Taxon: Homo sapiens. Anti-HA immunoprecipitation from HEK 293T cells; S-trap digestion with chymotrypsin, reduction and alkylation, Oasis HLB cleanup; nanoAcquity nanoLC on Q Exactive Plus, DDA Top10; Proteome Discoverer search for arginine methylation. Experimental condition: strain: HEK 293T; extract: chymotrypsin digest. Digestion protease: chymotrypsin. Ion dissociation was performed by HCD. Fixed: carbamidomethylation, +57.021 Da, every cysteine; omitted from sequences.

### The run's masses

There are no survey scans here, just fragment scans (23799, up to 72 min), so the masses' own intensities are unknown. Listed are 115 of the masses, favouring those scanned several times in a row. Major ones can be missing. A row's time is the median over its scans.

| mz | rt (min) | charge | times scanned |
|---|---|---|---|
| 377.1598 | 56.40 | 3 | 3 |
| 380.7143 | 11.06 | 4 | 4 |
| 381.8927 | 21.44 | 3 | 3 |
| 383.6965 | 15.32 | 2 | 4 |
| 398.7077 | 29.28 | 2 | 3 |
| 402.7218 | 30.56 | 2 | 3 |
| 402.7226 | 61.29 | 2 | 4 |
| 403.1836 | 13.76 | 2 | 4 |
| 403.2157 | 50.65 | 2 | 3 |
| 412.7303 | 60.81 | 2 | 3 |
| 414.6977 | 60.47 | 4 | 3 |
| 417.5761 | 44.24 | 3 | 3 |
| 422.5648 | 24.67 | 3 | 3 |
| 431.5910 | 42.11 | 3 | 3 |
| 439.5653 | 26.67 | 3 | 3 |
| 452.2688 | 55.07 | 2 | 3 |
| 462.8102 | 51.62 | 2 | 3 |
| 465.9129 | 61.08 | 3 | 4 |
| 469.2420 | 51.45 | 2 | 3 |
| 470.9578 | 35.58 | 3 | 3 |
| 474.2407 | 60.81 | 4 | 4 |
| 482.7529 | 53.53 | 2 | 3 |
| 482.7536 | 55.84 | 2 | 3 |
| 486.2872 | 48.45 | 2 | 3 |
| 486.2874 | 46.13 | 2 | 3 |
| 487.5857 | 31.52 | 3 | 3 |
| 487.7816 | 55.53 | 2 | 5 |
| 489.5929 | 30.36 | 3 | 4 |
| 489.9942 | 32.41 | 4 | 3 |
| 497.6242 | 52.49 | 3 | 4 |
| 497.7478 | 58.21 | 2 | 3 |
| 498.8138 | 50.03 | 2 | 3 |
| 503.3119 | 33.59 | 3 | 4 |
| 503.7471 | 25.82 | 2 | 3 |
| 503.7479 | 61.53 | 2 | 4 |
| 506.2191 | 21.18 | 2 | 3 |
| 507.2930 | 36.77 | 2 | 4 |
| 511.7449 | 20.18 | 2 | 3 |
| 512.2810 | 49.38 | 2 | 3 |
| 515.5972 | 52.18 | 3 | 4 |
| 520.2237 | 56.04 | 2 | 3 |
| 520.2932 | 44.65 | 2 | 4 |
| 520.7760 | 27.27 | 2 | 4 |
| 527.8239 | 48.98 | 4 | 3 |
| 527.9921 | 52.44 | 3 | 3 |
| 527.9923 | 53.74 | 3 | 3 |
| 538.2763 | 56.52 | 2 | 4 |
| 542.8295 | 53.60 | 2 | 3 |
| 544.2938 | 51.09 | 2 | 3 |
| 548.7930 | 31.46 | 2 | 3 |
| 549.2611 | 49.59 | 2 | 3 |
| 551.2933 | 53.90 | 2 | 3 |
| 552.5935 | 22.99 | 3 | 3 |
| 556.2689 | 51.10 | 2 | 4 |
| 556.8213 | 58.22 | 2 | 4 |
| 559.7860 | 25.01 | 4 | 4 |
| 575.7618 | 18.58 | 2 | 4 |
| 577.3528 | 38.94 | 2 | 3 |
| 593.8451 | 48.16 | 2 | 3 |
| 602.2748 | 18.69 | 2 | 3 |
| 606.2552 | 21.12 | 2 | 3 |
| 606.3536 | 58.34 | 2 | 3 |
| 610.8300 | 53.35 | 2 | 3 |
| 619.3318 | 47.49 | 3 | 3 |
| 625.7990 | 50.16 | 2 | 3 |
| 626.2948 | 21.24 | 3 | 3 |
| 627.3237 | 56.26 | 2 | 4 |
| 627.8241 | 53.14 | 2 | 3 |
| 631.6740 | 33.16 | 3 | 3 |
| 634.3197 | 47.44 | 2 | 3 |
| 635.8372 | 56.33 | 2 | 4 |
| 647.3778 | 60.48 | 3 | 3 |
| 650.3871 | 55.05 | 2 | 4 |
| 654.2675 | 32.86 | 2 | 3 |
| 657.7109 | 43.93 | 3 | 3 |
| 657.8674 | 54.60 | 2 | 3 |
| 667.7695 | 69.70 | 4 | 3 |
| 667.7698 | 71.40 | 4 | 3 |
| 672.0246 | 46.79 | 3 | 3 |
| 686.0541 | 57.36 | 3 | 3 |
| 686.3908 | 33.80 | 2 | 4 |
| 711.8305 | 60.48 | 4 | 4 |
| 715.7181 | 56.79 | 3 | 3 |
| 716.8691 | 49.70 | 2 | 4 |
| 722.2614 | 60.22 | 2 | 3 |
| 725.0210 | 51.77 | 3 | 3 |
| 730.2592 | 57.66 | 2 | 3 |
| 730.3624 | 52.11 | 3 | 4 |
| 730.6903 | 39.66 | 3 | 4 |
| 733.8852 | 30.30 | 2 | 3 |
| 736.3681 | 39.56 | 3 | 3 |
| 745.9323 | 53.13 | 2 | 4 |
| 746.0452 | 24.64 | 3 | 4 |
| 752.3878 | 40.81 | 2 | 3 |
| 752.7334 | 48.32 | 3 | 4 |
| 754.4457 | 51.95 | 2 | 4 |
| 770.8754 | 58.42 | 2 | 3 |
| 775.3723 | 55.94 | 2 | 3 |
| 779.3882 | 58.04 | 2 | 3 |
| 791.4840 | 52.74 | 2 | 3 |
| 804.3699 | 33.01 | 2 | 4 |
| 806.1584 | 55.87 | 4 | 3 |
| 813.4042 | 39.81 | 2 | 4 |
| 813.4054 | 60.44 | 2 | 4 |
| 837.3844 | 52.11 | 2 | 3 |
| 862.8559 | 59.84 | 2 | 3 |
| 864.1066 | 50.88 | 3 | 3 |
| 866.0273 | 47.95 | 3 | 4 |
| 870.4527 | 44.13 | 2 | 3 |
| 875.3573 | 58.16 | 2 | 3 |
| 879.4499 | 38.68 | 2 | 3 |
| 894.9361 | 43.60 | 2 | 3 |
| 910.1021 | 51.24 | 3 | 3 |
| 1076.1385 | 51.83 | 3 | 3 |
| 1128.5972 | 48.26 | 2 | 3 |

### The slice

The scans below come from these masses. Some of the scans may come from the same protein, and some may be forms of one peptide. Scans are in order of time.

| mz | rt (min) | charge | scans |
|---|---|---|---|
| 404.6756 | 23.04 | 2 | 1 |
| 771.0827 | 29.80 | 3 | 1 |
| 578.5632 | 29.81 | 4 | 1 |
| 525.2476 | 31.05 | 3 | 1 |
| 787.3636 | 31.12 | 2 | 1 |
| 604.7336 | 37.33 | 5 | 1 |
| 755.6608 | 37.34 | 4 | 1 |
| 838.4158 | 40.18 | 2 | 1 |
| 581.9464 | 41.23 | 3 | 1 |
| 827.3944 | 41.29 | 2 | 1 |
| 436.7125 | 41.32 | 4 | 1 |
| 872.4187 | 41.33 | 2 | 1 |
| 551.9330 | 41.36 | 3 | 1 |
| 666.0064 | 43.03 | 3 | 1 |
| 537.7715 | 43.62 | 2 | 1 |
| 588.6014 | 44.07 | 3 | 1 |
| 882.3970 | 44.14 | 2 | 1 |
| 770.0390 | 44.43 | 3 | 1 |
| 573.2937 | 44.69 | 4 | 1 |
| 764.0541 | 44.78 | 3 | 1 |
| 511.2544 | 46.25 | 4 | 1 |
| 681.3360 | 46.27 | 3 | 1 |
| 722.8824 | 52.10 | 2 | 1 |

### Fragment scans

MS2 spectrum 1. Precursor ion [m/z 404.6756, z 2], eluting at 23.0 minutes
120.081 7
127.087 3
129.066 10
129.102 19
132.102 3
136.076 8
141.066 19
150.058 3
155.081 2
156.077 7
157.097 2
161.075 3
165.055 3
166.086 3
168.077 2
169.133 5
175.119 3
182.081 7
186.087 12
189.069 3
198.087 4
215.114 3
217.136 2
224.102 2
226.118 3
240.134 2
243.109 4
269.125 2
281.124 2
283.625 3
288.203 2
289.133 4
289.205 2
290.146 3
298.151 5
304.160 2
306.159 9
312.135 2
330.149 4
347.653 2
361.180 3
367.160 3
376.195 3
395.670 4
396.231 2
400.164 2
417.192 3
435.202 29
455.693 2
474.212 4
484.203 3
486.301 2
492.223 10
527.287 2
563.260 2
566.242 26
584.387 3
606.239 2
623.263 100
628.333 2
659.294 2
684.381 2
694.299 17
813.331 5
Marked peaks:
y1 +M	150.06
y2 +R	306.16
y3 +E	435.20
y4 +M	566.24
y4(2+)	283.63
y5 +G	623.26
y5(2+)	312.14
y6 +A	694.30
y6(2+)	347.65
b3 +GGA	186.09
b4 +G	243.11
b7 +MER	659.29
b7(2+)	330.15
y2-NH3	289.13
y3-H2O	417.19
y5-NH3	606.24
y7-H2O(2+)	367.16
b3-H2O	168.08
a4	215.11
precursor-H2O(2+)	395.67
int. GA	129.07
int. GM-CO	161.08
int. GM	189.07
int. GMER	474.21
Best hit: GGAGMERM
Confidence in the match: 99%

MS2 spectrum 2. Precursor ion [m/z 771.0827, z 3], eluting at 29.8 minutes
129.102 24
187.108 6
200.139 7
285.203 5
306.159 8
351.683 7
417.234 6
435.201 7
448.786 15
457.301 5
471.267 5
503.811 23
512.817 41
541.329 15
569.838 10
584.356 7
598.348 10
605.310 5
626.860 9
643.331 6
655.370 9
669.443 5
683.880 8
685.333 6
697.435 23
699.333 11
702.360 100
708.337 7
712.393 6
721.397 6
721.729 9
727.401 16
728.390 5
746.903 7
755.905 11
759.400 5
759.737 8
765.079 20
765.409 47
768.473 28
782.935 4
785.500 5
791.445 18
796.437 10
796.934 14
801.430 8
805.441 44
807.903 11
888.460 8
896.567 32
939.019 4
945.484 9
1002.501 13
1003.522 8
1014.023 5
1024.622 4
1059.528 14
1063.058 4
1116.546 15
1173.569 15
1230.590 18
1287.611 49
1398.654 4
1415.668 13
Marked peaks:
y2 +RM	306.16
y3 +E	435.20
y5 +GI	605.31
y6 +P	702.36
y6(2+)	351.68
y7 +V	801.43
y8 +S	888.46
y9 +G	945.48
y10 +G	1002.50
y11 +G	1059.53
y12 +G	1116.55
y13 +G	1173.57
y14 +G	1230.59
y15 +G	1287.61
y16 +Q	1415.67
y16(2+)	708.34
y18(2+) +AK	807.90
y22(2+)	1014.02
b2 +KR	285.20
b4 +GE	471.27
b5 +I	584.36
b6 +I	697.44
b7 +A	768.47
b8 +K	896.57
b8(2+)	448.79
b9 +Q	1024.62
b9(2+)	512.82
b10(2+) +G	541.33
b11(2+) +G	569.84
b12(2+) +G	598.35
b13(2+) +G	626.86
b14(2+) +G	655.37
b15(2+) +G	683.88
b16(2+) +G	712.39
b17(2+) +S	755.91
b18(2+) +V	805.44
b21(2+) +PGI	939.02
y6-NH3	685.33
y16-NH3	1398.65
y16-H2O(2+)	699.33
b9-H2O(2+)	503.81
b17-H2O(2+)	746.90
b18-H2O(2+)	796.44
b18-NH3(2+)	796.93
a6	669.44
precursor-H2O(3+)	765.08
precursor-NH3(3+)	765.41
int. SV	187.11
int. AK	200.14
Best hit: KRGEIIAKQGGGGGGGSVPGIERM
Confidence in the match: 99%

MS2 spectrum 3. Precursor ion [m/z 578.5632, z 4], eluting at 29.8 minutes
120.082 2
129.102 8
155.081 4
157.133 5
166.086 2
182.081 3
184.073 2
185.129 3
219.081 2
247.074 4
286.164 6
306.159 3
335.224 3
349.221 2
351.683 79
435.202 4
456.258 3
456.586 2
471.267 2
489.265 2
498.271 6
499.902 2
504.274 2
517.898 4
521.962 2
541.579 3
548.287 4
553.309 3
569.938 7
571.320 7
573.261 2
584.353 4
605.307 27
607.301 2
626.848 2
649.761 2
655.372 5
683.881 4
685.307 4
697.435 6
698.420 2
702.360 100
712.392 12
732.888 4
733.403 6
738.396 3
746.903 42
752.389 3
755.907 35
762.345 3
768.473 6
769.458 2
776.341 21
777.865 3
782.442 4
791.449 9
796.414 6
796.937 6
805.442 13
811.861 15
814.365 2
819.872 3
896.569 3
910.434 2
Same neutral mass as scan 2, at another charge and at about the same time. The peaks in common include scan 2's b16(2+), b17(2+), b18(2+), y2, y3, y5, y6 and y6(2+).
Marked peaks:
y2 +RM	306.16
y3 +E	435.20
y4 +I	548.29
y5 +G	605.31
y6 +P	702.36
y6(2+)	351.68
b4	471.27
b5 +I	584.35
b6 +I	697.44
b6(2+)	349.22
b7 +A	768.47
b8 +K	896.57
b14(2+)	655.37
b15(2+) +G	683.88
b15(3+)	456.26
b16(2+) +G	712.39
b17(2+) +S	755.91
b17(3+)	504.27
b18(2+) +V	805.44
b17-H2O(2+)	746.90
int. PG	155.08
int. IA-CO	157.13
int. IA	185.13
int. PGIER	553.31
Best hit: KRGEIIAKQGGGGGGGSVPGIERM
Confidence in the match: 99%

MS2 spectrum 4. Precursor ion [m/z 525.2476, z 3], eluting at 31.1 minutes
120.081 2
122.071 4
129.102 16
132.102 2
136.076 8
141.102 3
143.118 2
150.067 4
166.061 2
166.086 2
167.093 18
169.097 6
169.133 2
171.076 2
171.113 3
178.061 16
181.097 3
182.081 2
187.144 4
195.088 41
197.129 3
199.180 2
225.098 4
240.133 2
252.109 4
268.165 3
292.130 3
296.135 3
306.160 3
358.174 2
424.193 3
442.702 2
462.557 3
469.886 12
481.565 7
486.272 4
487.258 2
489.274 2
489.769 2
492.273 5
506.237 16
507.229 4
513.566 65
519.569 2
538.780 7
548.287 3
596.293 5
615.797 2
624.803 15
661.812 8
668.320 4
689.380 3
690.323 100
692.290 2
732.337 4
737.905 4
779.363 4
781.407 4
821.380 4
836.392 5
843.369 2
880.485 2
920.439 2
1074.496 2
Marked peaks:
y2 +RM	306.16
y4 +IE	548.29
y7 +GSE	821.38
y9(2+) +RV	538.78
y10(2+) +D	596.29
y11(2+) +M	661.81
y12(2+) +G	690.32
y13(3+) +H	506.24
b2 +GH	195.09
b3 +G	252.11
a2	167.09
precursor-NH3(3+)	519.57
Best hit: GHGMDRVGSEIERM
Confidence in the match: 99%

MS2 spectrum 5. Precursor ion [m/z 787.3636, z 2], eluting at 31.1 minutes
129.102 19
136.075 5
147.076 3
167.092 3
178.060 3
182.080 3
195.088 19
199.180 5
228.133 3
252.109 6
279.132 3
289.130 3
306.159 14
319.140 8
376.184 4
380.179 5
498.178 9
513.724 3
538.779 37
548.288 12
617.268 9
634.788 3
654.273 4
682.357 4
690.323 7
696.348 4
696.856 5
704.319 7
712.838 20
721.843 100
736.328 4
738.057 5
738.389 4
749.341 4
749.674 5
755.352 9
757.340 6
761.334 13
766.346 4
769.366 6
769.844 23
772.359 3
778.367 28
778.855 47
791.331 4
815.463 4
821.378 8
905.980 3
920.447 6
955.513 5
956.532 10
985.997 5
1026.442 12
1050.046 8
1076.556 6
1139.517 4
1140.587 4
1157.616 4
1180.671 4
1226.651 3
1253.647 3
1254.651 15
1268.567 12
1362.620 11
Same neutral mass as scan 4, at another charge and at about the same time. The peaks in common include that scan's b2, b3, y2, y4, y7, y9(2+) and y12(2+).
Marked peaks:
y2 +RM	306.16
y4 +IE	548.29
y7 +GSE	821.38
y8 +V	920.45
y9 +R	1076.56
y9(2+)	538.78
y12(2+) +GMD	690.32
b2 +GH	195.09
b3 +G	252.11
b5 +MD	498.18
b6 +R	654.27
b10	1026.44
b10(2+)	513.72
b11 +I	1139.52
b12 +E	1268.57
b12(2+)	634.79
b13(2+) +R	712.84
y2-NH3	289.13
y12-NH3	1362.62
b13-NH3(2+)	704.32
a2	167.09
precursor-NH3(2+)	778.86
Best hit: GHGMDRVGSEIERM
Confidence in the match: 99%

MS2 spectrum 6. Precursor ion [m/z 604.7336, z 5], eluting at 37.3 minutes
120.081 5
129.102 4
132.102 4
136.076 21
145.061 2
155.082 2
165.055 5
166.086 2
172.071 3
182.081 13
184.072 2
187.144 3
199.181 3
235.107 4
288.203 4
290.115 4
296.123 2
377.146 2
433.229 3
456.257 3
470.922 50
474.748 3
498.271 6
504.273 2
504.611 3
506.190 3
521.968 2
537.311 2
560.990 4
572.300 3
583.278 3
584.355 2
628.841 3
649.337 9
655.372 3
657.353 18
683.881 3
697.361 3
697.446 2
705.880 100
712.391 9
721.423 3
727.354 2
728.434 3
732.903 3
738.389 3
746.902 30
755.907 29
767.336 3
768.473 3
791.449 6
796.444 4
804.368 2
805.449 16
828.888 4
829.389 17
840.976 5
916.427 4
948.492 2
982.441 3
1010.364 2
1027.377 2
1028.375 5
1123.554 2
Against scan 2, this peptide measures about 708.41 Da heavier. Recurring here: that scan's b5, b7, b14(2+), b15(2+), b16(2+), b17(2+) and b18(2+). Shifted by that mass, divided by the ion's charge: scan 2's y6(2+) to 705.88 (y13(2+) here).
Marked peaks:
y1 +L	132.10
y2 +R	288.20
y10(2+)	572.30
y11(2+) +I	628.84
y12(2+) +G	657.35
y13(2+) +P	705.88
y13(3+)	470.92
b5	584.36
b7 +IA	768.47
b14(2+)	655.37
b15(2+) +G	683.88
b15(3+)	456.26
b16(2+) +G	712.39
b17(2+) +S	755.91
b17(3+)	504.27
b18(2+) +V	805.45
y13-NH3(2+)	697.36
b17-H2O(2+)	746.90
b18-H2O(2+)	796.44
int. GS	145.06
int. PG	155.08
int. GGG	172.07
b17(3+) 13C	504.61
Best hit: KRGEIIAKQGGGGGGGSVPGIERMGPGIDRL
Confidence in the match: 90%

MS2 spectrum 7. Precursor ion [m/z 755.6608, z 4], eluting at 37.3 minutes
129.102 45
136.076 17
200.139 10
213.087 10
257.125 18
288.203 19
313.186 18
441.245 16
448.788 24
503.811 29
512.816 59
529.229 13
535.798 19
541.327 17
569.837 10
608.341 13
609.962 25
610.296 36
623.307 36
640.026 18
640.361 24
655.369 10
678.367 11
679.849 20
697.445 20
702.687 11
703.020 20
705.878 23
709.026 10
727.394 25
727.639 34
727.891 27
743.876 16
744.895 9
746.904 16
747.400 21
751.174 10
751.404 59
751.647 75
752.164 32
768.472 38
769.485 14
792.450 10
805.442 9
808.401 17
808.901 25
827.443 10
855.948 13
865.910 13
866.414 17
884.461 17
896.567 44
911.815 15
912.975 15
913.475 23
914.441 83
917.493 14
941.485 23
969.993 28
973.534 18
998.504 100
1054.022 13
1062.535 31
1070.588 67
The same neutral mass as scan 6, at another charge and at about the same time. Recurring here: scan 6's b7, b14(2+), b18(2+), y2 and y13(2+).
Marked peaks:
y2 +RL	288.20
y13(2+)	705.88
y16(2+) +GSV	827.44
y17(2+) +G	855.95
y18(2+) +G	884.46
y19(2+) +G	912.98
y20(2+) +G	941.49
y21(2+) +G	969.99
y22(2+) +G	998.50
y23(2+) +Q	1062.54
b7	768.47
b8 +K	896.57
b8(2+)	448.79
b9(2+) +Q	512.82
b10(2+) +G	541.33
b11(2+) +G	569.84
b14(2+) +GGG	655.37
b18(2+)	805.44
y23-NH3(2+)	1054.02
b9-H2O(2+)	503.81
b17-H2O(2+)	746.90
b17-NH3(2+)	747.40
int. AK	200.14
y19(2+) 13C	913.48
Best hit: KRGEIIAKQGGGGGGGSVPGIERMGPGIDRL
Confidence in the match: 90%

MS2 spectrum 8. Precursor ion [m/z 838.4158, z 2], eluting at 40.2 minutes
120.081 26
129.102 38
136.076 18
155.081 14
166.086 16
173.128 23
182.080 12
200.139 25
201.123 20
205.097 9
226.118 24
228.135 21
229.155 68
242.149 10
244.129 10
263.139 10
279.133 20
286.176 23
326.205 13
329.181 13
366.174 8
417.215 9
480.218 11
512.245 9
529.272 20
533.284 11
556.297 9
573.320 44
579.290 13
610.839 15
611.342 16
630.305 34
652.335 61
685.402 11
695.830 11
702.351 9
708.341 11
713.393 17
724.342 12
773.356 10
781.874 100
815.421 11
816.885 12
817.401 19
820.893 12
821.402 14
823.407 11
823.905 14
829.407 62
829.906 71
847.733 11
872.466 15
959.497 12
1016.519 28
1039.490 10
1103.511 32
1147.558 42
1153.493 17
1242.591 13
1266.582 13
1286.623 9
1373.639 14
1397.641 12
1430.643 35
Marked peaks:
y2 +PL	229.16
y3 +G	286.18
y4 +M	417.22
y5 +R	573.32
y8 +GIE	872.47
y9 +S	959.50
y10 +G	1016.52
y11 +M	1147.56
y12(2+) +R	652.34
b3 +GSV	244.13
b5 +ER	529.27
b11	1103.51
b12(2+) +R	630.31
b13(2+) +M	695.83
b14(2+) +G	724.34
y12-NH3	1286.62
y13-NH3(2+)	708.34
b3-H2O	226.12
b5-NH3	512.25
b12-NH3	1242.59
b13-NH3	1373.64
b14-NH3	1430.64
precursor-H2O(2+)	829.41
precursor-NH3(2+)	829.91
int. GP	155.08
Best hit: GSVERMGSGIERMGPL
Confidence in the match: 99%

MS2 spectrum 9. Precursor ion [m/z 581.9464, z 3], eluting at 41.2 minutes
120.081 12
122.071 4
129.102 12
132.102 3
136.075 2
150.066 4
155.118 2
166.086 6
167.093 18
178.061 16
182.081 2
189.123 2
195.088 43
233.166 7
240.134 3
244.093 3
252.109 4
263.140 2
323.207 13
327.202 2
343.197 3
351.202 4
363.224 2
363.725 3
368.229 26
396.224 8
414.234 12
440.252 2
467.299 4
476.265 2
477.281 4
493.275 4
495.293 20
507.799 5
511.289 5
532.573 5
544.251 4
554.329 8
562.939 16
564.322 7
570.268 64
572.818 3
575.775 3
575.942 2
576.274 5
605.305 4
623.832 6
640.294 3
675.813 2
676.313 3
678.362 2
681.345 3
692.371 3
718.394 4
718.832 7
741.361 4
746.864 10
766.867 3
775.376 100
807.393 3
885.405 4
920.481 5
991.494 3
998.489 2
Relative to scan 4, the neutral mass is about 170.10 Da heavier. Shared peaks include scan 4's b2 and b3. Moved by the same mass, divided by the ion's charge: that scan's y2 to 476.27 (y4 here), y4 to 718.39 (y6 here), y7 to 991.49 (y9 here), y9(2+) to 623.83 (y11(2+) here), y10(2+) to 681.35 (y12(2+) here).
Marked peaks:
y1 +L	132.10
y2 +G	189.12
y4 +RM	476.27
y5 +E	605.31
y6 +I	718.39
y9 +GSE	991.49
y11(2+) +RV	623.83
y12(2+) +D	681.35
y13(2+) +M	746.86
y14(2+) +G	775.38
y15(3+) +H	562.94
b2 +GH	195.09
b3 +G	252.11
b11(2+)	570.27
y14-NH3(2+)	766.87
a2	167.09
precursor-H2O(3+)	575.94
precursor-NH3(3+)	576.27
Best hit: GHGMDRVGSEIERMGL
Confidence in the match: 99%

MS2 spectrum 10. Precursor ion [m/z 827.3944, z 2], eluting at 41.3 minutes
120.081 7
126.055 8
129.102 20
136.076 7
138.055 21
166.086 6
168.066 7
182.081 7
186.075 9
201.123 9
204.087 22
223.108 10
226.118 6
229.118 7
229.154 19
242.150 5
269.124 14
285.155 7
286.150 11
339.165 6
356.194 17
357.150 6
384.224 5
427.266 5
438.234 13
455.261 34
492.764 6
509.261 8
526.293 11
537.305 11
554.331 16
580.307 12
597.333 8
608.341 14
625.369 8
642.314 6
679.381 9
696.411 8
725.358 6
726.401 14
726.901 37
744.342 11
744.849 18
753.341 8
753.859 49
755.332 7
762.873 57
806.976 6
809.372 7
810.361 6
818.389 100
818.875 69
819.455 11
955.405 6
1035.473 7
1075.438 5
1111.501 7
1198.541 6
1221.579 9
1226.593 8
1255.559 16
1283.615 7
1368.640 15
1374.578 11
Marked peaks:
y1 +F	166.09
y2 +G	223.11
y9	955.41
y11 +GV	1111.50
y12 +S	1198.54
y13 +G	1255.56
y14 +I	1368.64
y15(2+) +R	762.87
b2 +ER	286.15
b9(2+)	492.76
b15(2+)	744.85
b2-NH3	269.12
b12-NH3	1226.59
b13-NH3	1283.62
b13-NH3(2+)	642.31
precursor-H2O(2+)	818.39
precursor-NH3(2+)	818.88
int. VE-CO	201.12
int. VE	229.12
immonium F	120.08
Best hit: ERIGSGVERMGAGMGF
Confidence in the match: 99%

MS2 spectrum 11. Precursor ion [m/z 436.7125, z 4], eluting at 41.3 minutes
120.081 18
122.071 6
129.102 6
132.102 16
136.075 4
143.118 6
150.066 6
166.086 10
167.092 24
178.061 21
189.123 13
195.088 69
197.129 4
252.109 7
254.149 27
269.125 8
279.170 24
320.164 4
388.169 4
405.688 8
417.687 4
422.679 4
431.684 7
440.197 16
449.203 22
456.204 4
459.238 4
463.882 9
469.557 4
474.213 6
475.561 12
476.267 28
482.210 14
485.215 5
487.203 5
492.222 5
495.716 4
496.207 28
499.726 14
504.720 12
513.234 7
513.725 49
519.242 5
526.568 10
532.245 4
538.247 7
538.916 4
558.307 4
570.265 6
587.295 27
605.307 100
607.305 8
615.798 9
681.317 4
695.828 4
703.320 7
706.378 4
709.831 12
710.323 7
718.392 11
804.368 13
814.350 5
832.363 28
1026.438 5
Same neutral mass as scan 9, in a different charge state and at about the same time. Recurring here: that scan's b2, b3, b11(2+), y1, y2, y4, y5 and y6.
Marked peaks:
y1 +L	132.10
y2 +G	189.12
y3 +M	320.16
y4 +R	476.27
y5 +E	605.31
y6 +I	718.39
b2 +GH	195.09
b3 +G	252.11
b8(2+)	405.69
b9(2+) +S	449.20
b10 +E	1026.44
b10(2+)	513.73
b11(2+) +I	570.27
b13(3+) +ER	475.56
b14(3+) +M	519.24
b15(3+) +G	538.25
y4-NH3	459.24
y5-H2O	587.30
b9-H2O(2+)	440.20
b10-H2O(2+)	504.72
a2	167.09
int. ERMG	474.21
Best hit: GHGMDRVGSEIERMGL
Confidence in the match: 99%

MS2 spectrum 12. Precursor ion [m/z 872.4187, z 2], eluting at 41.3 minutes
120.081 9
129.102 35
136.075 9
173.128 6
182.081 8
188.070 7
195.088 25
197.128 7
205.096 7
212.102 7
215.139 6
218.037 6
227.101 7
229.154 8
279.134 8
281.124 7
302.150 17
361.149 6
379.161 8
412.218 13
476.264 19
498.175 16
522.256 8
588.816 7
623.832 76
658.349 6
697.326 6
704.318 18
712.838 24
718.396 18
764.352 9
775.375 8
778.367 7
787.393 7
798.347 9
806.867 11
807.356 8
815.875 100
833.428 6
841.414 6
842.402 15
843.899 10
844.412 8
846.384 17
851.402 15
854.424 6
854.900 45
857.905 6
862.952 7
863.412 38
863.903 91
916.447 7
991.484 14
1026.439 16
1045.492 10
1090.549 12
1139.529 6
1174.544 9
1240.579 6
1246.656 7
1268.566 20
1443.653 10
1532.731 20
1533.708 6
Same neutral mass as scan 11, in a different charge state and at about the same time. The peaks in common include scan 11's b2, b10, y4 and y6.
Marked peaks:
y4	476.26
y6 +IE	718.40
y9 +GSE	991.48
y10 +V	1090.55
y11 +R	1246.66
y11(2+)	623.83
y14(2+) +GMD	775.38
y15(2+) +H	843.90
b2 +GH	195.09
b5 +GMD	498.18
b10	1026.44
b11 +I	1139.53
b12 +E	1268.57
b13(2+) +R	712.84
b15(2+) +MG	806.87
y3-H2O	302.15
y8-H2O	916.45
y14-NH3	1532.73
b13-NH3(2+)	704.32
b15-NH3(2+)	798.35
a12	1240.58
precursor-H2O(2+)	863.41
precursor-NH3(2+)	863.90
Best hit: GHGMDRVGSEIERMGL
Confidence in the match: 99%

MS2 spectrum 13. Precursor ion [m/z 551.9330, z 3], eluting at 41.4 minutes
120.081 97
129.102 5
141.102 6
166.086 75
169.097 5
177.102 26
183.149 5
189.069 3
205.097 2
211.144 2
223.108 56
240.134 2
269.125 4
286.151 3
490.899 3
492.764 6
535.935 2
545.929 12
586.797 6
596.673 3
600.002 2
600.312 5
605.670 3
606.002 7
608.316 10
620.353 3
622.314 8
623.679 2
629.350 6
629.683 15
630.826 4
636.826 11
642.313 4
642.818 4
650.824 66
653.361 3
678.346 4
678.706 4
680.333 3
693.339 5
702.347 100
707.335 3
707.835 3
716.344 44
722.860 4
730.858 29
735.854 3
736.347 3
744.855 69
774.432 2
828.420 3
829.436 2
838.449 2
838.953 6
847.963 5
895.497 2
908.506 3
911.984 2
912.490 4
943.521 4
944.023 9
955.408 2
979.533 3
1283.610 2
Same neutral mass as scan 10, at another charge and at about the same time. Recurring here: that scan's b2, b9(2+), b15(2+), y1, y2 and y9.
Marked peaks:
y1 +F	166.09
y2 +G	223.11
y9	955.41
b2 +ER	286.15
b6	600.31
b8 +VE	828.42
b9(2+) +R	492.76
b11(2+) +MG	586.80
b12(2+) +A	622.31
b13(2+) +G	650.82
b14(2+) +M	716.34
b15(2+) +G	744.86
y2-H2O	205.10
b2-NH3	269.13
b13-NH3	1283.61
b13-NH3(2+)	642.31
b14-H2O(2+)	707.34
b14-NH3(2+)	707.84
b15-H2O(2+)	735.85
b15-NH3(2+)	736.35
precursor-H2O(3+)	545.93
int. MG	189.07
immonium F	120.08
b13-NH3(2+) 13C	642.82
Best hit: ERIGSGVERMGAGMGF
Confidence in the match: 99%

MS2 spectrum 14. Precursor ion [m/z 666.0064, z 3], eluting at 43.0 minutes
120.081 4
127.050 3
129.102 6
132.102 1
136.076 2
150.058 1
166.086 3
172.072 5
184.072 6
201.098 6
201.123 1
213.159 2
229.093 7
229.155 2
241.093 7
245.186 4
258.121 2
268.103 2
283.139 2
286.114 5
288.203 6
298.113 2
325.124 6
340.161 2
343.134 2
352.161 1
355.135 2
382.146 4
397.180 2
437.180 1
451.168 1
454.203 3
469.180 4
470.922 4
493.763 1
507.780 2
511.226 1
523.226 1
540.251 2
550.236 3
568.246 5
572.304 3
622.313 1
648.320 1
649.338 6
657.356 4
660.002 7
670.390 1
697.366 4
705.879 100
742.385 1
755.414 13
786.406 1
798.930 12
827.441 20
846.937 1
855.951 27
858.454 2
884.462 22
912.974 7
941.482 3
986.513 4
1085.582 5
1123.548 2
Relative to scan 7, this peptide measures about 1023.62 Da lighter. Recurring here: scan 7's y2, y13(2+), y16(2+), y17(2+), y18(2+), y19(2+) and y20(2+).
Marked peaks:
y1 +L	132.10
y2 +R	288.20
y6	670.39
y8 +MG	858.45
y9(2+) +R	507.78
y10(2+) +E	572.30
y12(2+) +GI	657.36
y13(2+) +P	705.88
y14(2+) +V	755.41
y15(2+) +S	798.93
y16(2+) +G	827.44
y17(2+) +G	855.95
y18(2+) +G	884.46
y19(2+) +G	912.97
y20(2+) +G	941.48
b3 +GGG	172.07
b4 +G	229.09
b5 +G	286.11
b6 +G	343.13
y13-NH3(2+)	697.37
b5-H2O	268.10
b6-H2O	325.12
b7-H2O	382.15
b8-H2O	469.18
b9-H2O	568.25
a4	201.10
a5	258.12
precursor-H2O(3+)	660.00
Best hit: GGGGGGGSVPGIERMGPGIDRL
Confidence in the match: 99%

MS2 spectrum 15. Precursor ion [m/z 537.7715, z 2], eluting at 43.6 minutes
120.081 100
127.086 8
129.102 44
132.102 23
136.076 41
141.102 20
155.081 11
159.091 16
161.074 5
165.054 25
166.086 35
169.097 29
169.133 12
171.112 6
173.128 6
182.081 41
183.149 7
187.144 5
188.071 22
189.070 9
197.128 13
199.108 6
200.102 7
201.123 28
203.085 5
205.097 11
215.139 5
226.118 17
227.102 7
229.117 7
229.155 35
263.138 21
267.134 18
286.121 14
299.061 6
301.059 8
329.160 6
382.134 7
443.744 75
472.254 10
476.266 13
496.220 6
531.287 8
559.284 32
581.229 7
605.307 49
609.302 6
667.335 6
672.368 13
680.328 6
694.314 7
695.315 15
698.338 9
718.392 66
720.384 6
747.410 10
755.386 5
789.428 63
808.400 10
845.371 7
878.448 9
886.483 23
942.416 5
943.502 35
Marked peaks:
y1 +L	132.10
y4 +RMG	476.27
y5 +E	605.31
y6 +I	718.39
y7 +A	789.43
y8 +P	886.48
y8(2+)	443.74
y9 +G	943.50
y9(2+)	472.25
b2 +MG	189.07
b3 +P	286.12
b7	755.39
y2-H2O	171.11
a2	161.07
int. GPA	226.12
Best hit: MGPAIERMGL
Confidence in the match: 90%

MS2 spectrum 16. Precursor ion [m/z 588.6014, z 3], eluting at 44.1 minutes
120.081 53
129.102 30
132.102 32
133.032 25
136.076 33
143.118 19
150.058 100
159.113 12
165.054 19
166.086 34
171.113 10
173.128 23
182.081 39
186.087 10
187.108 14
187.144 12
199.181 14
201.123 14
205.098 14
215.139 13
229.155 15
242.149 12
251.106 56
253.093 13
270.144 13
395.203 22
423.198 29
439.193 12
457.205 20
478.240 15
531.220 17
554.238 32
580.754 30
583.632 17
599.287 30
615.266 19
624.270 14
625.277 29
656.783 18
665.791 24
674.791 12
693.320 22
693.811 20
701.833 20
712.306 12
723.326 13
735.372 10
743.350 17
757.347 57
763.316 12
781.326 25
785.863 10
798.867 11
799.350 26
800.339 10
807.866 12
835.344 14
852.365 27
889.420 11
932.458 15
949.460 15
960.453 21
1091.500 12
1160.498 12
Marked peaks:
y1 +M	150.06
y2 +T	251.11
y6	723.33
y7 +E	852.37
b2 +GL	171.11
b4 +DH	423.20
b5 +M	554.24
b6 +A	625.28
b7 +S	712.31
b11(2+)	599.29
b13(2+) +MG	693.32
b14(2+) +Q	757.35
b15(2+) +T	807.87
y7-NH3	835.34
b8-H2O	781.33
b15-H2O(2+)	798.87
a2	143.12
a4	395.20
Best hit: GLDHMASSIERMGQTM
Confidence in the match: 99%

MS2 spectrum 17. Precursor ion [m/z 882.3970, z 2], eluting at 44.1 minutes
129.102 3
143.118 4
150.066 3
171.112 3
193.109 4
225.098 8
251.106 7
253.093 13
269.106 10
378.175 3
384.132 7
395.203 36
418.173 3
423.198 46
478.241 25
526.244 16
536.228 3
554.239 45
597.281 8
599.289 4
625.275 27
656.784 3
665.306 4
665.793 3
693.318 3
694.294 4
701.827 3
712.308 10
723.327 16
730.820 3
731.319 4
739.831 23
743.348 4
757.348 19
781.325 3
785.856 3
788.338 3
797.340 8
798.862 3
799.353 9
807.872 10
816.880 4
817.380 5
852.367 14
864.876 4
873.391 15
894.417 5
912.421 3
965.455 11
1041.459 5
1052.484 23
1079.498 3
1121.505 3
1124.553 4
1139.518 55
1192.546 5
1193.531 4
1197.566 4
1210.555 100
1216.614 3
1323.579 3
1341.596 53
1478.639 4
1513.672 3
The same neutral mass as scan 16, at another charge and at about the same time. Shared peaks include that scan's b7, b11(2+), b13(2+), b14(2+), b15(2+), y2, y6 and y7.
Marked peaks:
y2 +TM	251.11
y6	723.33
y7 +E	852.37
y8 +I	965.46
y9 +S	1052.48
y10 +S	1139.52
y11 +A	1210.56
y12 +M	1341.60
y13(2+) +H	739.83
y14(2+) +D	797.34
b2 +GL	171.11
b4 +DH	423.20
b5 +M	554.24
b6 +A	625.28
b7 +S	712.31
b9 +SI	912.42
b10 +E	1041.46
b11 +R	1197.57
b11(2+)	599.29
b13(2+) +MG	693.32
b14(2+) +Q	757.35
b15(2+) +T	807.87
y4-H2O	418.17
y10-H2O	1121.51
y11-H2O	1192.55
y11-NH3	1193.53
y12-H2O	1323.58
y13-H2O(2+)	730.82
y13-NH3(2+)	731.32
y14-H2O(2+)	788.34
b5-H2O	536.23
b7-H2O	694.29
b8-H2O	781.33
b9-H2O	894.42
b15-H2O(2+)	798.86
a2	143.12
a4	395.20
a5	526.24
a6	597.28
precursor-H2O(2+)	873.39
int. DH-CO	225.10
int. DH	253.09
int. HM	269.11
int. DHM	384.13
Best hit: GLDHMASSIERMGQTM
Confidence in the match: 99%

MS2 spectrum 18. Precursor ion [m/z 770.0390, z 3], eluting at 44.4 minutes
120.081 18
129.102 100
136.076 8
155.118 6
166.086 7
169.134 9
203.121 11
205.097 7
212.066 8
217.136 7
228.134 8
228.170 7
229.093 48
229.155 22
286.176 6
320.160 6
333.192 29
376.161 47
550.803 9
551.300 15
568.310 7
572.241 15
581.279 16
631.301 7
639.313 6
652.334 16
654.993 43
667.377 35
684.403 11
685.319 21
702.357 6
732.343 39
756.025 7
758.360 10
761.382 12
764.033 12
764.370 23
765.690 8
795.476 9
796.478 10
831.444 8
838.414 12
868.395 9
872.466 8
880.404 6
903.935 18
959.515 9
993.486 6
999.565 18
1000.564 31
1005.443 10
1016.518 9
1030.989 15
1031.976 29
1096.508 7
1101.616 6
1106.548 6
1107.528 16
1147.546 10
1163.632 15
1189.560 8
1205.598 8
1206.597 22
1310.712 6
Against scan 8, this peptide measures about 632.28 Da heavier. Recurring here: that scan's y2, y3, y8, y10 and y12(2+).
Marked peaks:
y2 +PL	229.16
y3 +G	286.18
y6 +ERM	702.36
y8 +GI	872.47
y10 +GS	1016.52
y12(2+) +RM	652.33
y16(2+)	838.41
y17(2+) +M	903.94
y18(3+) +R	654.99
b9	1005.44
b10(2+) +R	581.28
b16(2+)	868.40
y19-NH3(2+)	1030.99
y20-NH3(2+)	1096.51
b19-NH3(2+)	1031.98
a2	203.12
precursor-H2O(3+)	764.03
precursor-NH3(3+)	764.37
Best hit: VMDRMGSVERMGSGIERMGPL
Confidence in the match: 99%

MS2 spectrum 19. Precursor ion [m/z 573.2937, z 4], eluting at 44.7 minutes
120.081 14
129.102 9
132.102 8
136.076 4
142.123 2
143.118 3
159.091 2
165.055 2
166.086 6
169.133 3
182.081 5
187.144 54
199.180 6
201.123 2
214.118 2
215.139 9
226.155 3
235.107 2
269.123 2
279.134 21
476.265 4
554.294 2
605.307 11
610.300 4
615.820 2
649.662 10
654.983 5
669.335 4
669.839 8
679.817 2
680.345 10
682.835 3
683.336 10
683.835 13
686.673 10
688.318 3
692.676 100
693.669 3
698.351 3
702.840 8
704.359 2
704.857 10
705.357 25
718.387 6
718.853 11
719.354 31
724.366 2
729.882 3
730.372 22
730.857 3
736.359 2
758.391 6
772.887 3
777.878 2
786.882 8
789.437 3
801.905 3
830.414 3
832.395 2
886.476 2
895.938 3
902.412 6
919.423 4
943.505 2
Against scan 15, this peptide measures about 1215.62 Da heavier. Shared peaks include that scan's y1, y4, y5, y6, y7, y8 and y9.
Marked peaks:
y1 +L	132.10
y4 +RMG	476.27
y5 +E	605.31
y6 +I	718.39
y7 +A	789.44
y8 +P	886.48
y9 +G	943.51
y11(2+) +RM	615.82
y12(2+) +E	680.35
y13(2+) +V	729.88
y14(2+) +G	758.39
y15(2+) +S	801.91
y16(2+) +G	830.41
y17(2+) +M	895.94
y18(3+) +R	649.66
y19(3+) +E	692.68
y20(3+) +I	730.37
b2 +TI	215.14
b8	832.40
b13(2+)	702.84
b15(2+) +PA	786.88
b15-H2O(2+)	777.88
a2	187.14
Best hit: TIERMGSGVERMGPAIERMGL
Confidence in the match: 99%

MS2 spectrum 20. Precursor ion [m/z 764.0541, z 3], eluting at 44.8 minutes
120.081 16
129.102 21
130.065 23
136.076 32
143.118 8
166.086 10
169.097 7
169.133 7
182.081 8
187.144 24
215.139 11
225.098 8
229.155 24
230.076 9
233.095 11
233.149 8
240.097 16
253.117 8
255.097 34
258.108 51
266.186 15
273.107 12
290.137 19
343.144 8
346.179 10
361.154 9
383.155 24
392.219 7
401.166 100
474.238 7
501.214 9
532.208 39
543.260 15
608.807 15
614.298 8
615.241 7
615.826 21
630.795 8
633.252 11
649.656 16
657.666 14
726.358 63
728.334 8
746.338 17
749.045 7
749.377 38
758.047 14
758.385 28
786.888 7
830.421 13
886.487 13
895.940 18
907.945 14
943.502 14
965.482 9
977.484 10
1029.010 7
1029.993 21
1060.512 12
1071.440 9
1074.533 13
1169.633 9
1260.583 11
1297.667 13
The same neutral mass as scan 19, at another charge and at about the same time. Recurring here: that scan's b2, b15(2+), y8, y9, y11(2+), y14(2+), y16(2+) and y17(2+).
Marked peaks:
y8	886.49
y9 +G	943.50
y10 +M	1074.53
y11(2+) +R	615.83
y14(2+) +GVE	758.39
y16(2+) +GS	830.42
y17(2+) +M	895.94
b2 +TI	215.14
b10	1060.51
b11(2+) +R	608.81
b15(2+)	786.89
b17(2+) +IE	907.95
y14-H2O(2+)	749.38
y18-NH3(2+)	965.48
y19-NH3(2+)	1029.99
b5-NH3	614.30
b18-NH3(2+)	977.48
a2	187.14
precursor-H2O(3+)	758.05
Best hit: TIERMGSGVERMGPAIERMGL
Confidence in the match: 99%

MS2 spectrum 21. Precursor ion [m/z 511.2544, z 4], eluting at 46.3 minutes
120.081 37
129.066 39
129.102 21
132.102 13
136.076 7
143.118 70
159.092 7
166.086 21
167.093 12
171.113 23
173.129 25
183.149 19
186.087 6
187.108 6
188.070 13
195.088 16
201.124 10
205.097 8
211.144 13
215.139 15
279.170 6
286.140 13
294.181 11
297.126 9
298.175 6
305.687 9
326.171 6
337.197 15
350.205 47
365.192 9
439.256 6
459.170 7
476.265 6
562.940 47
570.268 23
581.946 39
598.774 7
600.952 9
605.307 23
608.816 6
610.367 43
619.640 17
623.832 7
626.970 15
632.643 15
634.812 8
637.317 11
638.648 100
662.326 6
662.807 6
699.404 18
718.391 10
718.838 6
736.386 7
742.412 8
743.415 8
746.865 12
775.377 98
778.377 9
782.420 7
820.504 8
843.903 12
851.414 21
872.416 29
Against scan 12, this peptide measures about 298.17 Da heavier. Recurring here: that scan's y4, y6, y11(2+), y14(2+) and y15(2+).
Marked peaks:
y1 +L	132.10
y4 +RMG	476.27
y5 +E	605.31
y6 +I	718.39
y11(2+)	623.83
y13(2+) +MD	746.87
y14(2+) +G	775.38
y15(2+) +H	843.90
y15(3+)	562.94
y16(2+) +G	872.42
y16(3+)	581.95
y17(3+) +L	619.64
y18(3+) +G	638.65
y19(3+) +A	662.33
b2 +GA	129.07
b3 +G	186.09
b14(2+)	662.81
y2-H2O	171.11
int. GH-CO	167.09
int. GH	195.09
int. GLGH	365.19
Best hit: GAGLGHGMDRVGSEIERMGL
Confidence in the match: 99%

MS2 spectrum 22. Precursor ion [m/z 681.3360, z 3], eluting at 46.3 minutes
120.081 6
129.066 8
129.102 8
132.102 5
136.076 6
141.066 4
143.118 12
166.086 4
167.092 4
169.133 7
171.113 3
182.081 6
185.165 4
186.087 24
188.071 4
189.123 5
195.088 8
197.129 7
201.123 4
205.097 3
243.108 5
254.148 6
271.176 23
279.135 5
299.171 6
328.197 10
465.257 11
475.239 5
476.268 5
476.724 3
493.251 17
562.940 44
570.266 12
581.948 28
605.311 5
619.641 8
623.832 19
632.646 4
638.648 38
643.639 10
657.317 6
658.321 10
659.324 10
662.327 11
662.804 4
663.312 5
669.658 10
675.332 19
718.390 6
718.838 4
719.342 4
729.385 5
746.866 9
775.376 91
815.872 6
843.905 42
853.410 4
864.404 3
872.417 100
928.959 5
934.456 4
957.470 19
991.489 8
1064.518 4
The same neutral mass as scan 21, in a different charge state and at about the same time. Recurring here: scan 21's y11(2+), y13(2+), y14(2+), y15(2+), y16(2+), y17(3+), y18(3+) and y19(3+).
Marked peaks:
y1 +L	132.10
y2 +G	189.12
y4 +RM	476.27
y5 +E	605.31
y6 +I	718.39
y9 +GSE	991.49
y11(2+) +RV	623.83
y13(2+) +MD	746.87
y14(2+) +G	775.38
y15(2+) +H	843.91
y16(2+) +G	872.42
y17(2+) +L	928.96
y17(3+)	619.64
y18(2+) +G	957.47
y18(3+)	638.65
y19(3+) +A	662.33
b2 +GA	129.07
b3 +G	186.09
b4 +L	299.17
b6 +GH	493.25
b10(2+)	476.72
b14(2+)	662.80
b15(2+) +I	719.34
y2-H2O	171.11
b6-H2O	475.24
b17-NH3(2+)	853.41
a4	271.18
a6	465.26
precursor-H2O(3+)	675.33
int. GH-CO	167.09
int. GH	195.09
Best hit: GAGLGHGMDRVGSEIERMGL
Confidence in the match: 99%

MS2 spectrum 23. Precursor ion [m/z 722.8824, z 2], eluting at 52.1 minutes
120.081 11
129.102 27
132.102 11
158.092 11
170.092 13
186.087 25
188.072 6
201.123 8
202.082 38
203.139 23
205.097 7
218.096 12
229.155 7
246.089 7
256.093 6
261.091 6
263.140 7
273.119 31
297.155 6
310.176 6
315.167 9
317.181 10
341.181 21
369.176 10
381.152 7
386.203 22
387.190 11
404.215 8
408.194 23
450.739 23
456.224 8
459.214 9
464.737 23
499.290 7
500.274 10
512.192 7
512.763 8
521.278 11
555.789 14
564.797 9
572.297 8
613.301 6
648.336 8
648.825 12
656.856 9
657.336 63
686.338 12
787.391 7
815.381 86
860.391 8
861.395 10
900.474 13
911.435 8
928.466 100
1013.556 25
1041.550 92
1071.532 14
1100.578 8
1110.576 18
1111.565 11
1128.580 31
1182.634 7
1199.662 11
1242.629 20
Marked peaks:
y1 +L	132.10
y2 +A	203.14
y3 +N	317.18
y4 +S	404.22
y11	1199.66
b2 +NM	246.09
b4 +GR	459.21
b5 +I	572.30
b6 +N	686.34
b7 +E	815.38
b7(2+)	408.19
b8 +I	928.47
b8(2+)	464.74
b9 +L	1041.55
b9(2+)	521.28
b10 +S	1128.58
b10(2+)	564.80
b11 +N	1242.63
b12(2+) +A	657.34
y4-H2O	386.20
y4-NH3	387.19
y5-H2O	499.29
y5-NH3	500.27
y11-NH3	1182.63
y12-H2O(2+)	656.86
b8-NH3	911.44
b8-NH3(2+)	456.22
b9-NH3(2+)	512.76
b10-H2O	1110.58
b10-NH3	1111.57
b10-H2O(2+)	555.79
b11-NH3(2+)	613.30
b12-H2O(2+)	648.34
b12-NH3(2+)	648.83
a2	218.10
a7	787.39
a8	900.47
a9	1013.56
int. NA-CO	158.09
int. NA	186.09
int. LS	201.12
int. SN	202.08
int. SNA	273.12
int. LSN-H2O	297.16
int. LSN	315.17
Best hit: NMGRINEILSNAL
Confidence in the match: 99%

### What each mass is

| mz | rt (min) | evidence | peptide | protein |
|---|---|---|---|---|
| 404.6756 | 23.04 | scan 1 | GGAGMERM | HNRNPM |
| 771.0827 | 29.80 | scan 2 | KRGEIIAKQGGGGGGGSVPGIERM | HNRNPM |
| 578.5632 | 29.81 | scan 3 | KRGEIIAKQGGGGGGGSVPGIERM | HNRNPM |
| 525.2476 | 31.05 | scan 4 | GHGMDRVGSEIERM | HNRNPM |
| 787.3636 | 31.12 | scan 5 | GHGMDRVGSEIERM | HNRNPM |
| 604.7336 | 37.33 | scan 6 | KRGEIIAKQGGGGGGGSVPGIERMGPGIDRL | HNRNPM |
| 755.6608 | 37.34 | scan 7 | KRGEIIAKQGGGGGGGSVPGIERMGPGIDRL | HNRNPM |
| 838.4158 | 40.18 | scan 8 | GSVERMGSGIERMGPL | HNRNPM |
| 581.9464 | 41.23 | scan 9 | GHGMDRVGSEIERMGL | HNRNPM |
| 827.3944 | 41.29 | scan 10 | ERIGSGVERMGAGMGF | HNRNPM |
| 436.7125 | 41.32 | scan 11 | GHGMDRVGSEIERMGL | HNRNPM |
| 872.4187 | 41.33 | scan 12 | GHGMDRVGSEIERMGL | HNRNPM |
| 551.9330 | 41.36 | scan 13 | ERIGSGVERMGAGMGF | HNRNPM |
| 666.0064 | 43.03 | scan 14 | GGGGGGGSVPGIERMGPGIDRL | HNRNPM |
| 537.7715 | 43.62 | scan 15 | MGPAIERMGL | HNRNPM |
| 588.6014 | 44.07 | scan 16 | GLDHMASSIERMGQTM | HNRNPM |
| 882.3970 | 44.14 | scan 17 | GLDHMASSIERMGQTM | HNRNPM |
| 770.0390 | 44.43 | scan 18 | VMDRMGSVERMGSGIERMGPL | HNRNPM |
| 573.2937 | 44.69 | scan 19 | TIERMGSGVERMGPAIERMGL | HNRNPM |
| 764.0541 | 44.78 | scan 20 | TIERMGSGVERMGPAIERMGL | HNRNPM |
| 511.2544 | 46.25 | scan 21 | GAGLGHGMDRVGSEIERMGL | HNRNPM |
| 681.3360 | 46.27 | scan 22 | GAGLGHGMDRVGSEIERMGL | HNRNPM |
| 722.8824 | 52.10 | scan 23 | NMGRINEILSNAL | HNRNPM |

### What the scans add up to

- Scans 1, 2, 3, 4, 5, 6, 7, 8, 9, 10, 11, 12, 13, 14, 15, 16, 17, 18, 19, 20, 21, 22 and 23: 14 peptides of Heterogeneous nuclear ribonucleoprotein M (HNRNPM, P52272). These scans cover residues 368-492 and 507-527 of its 730 residues.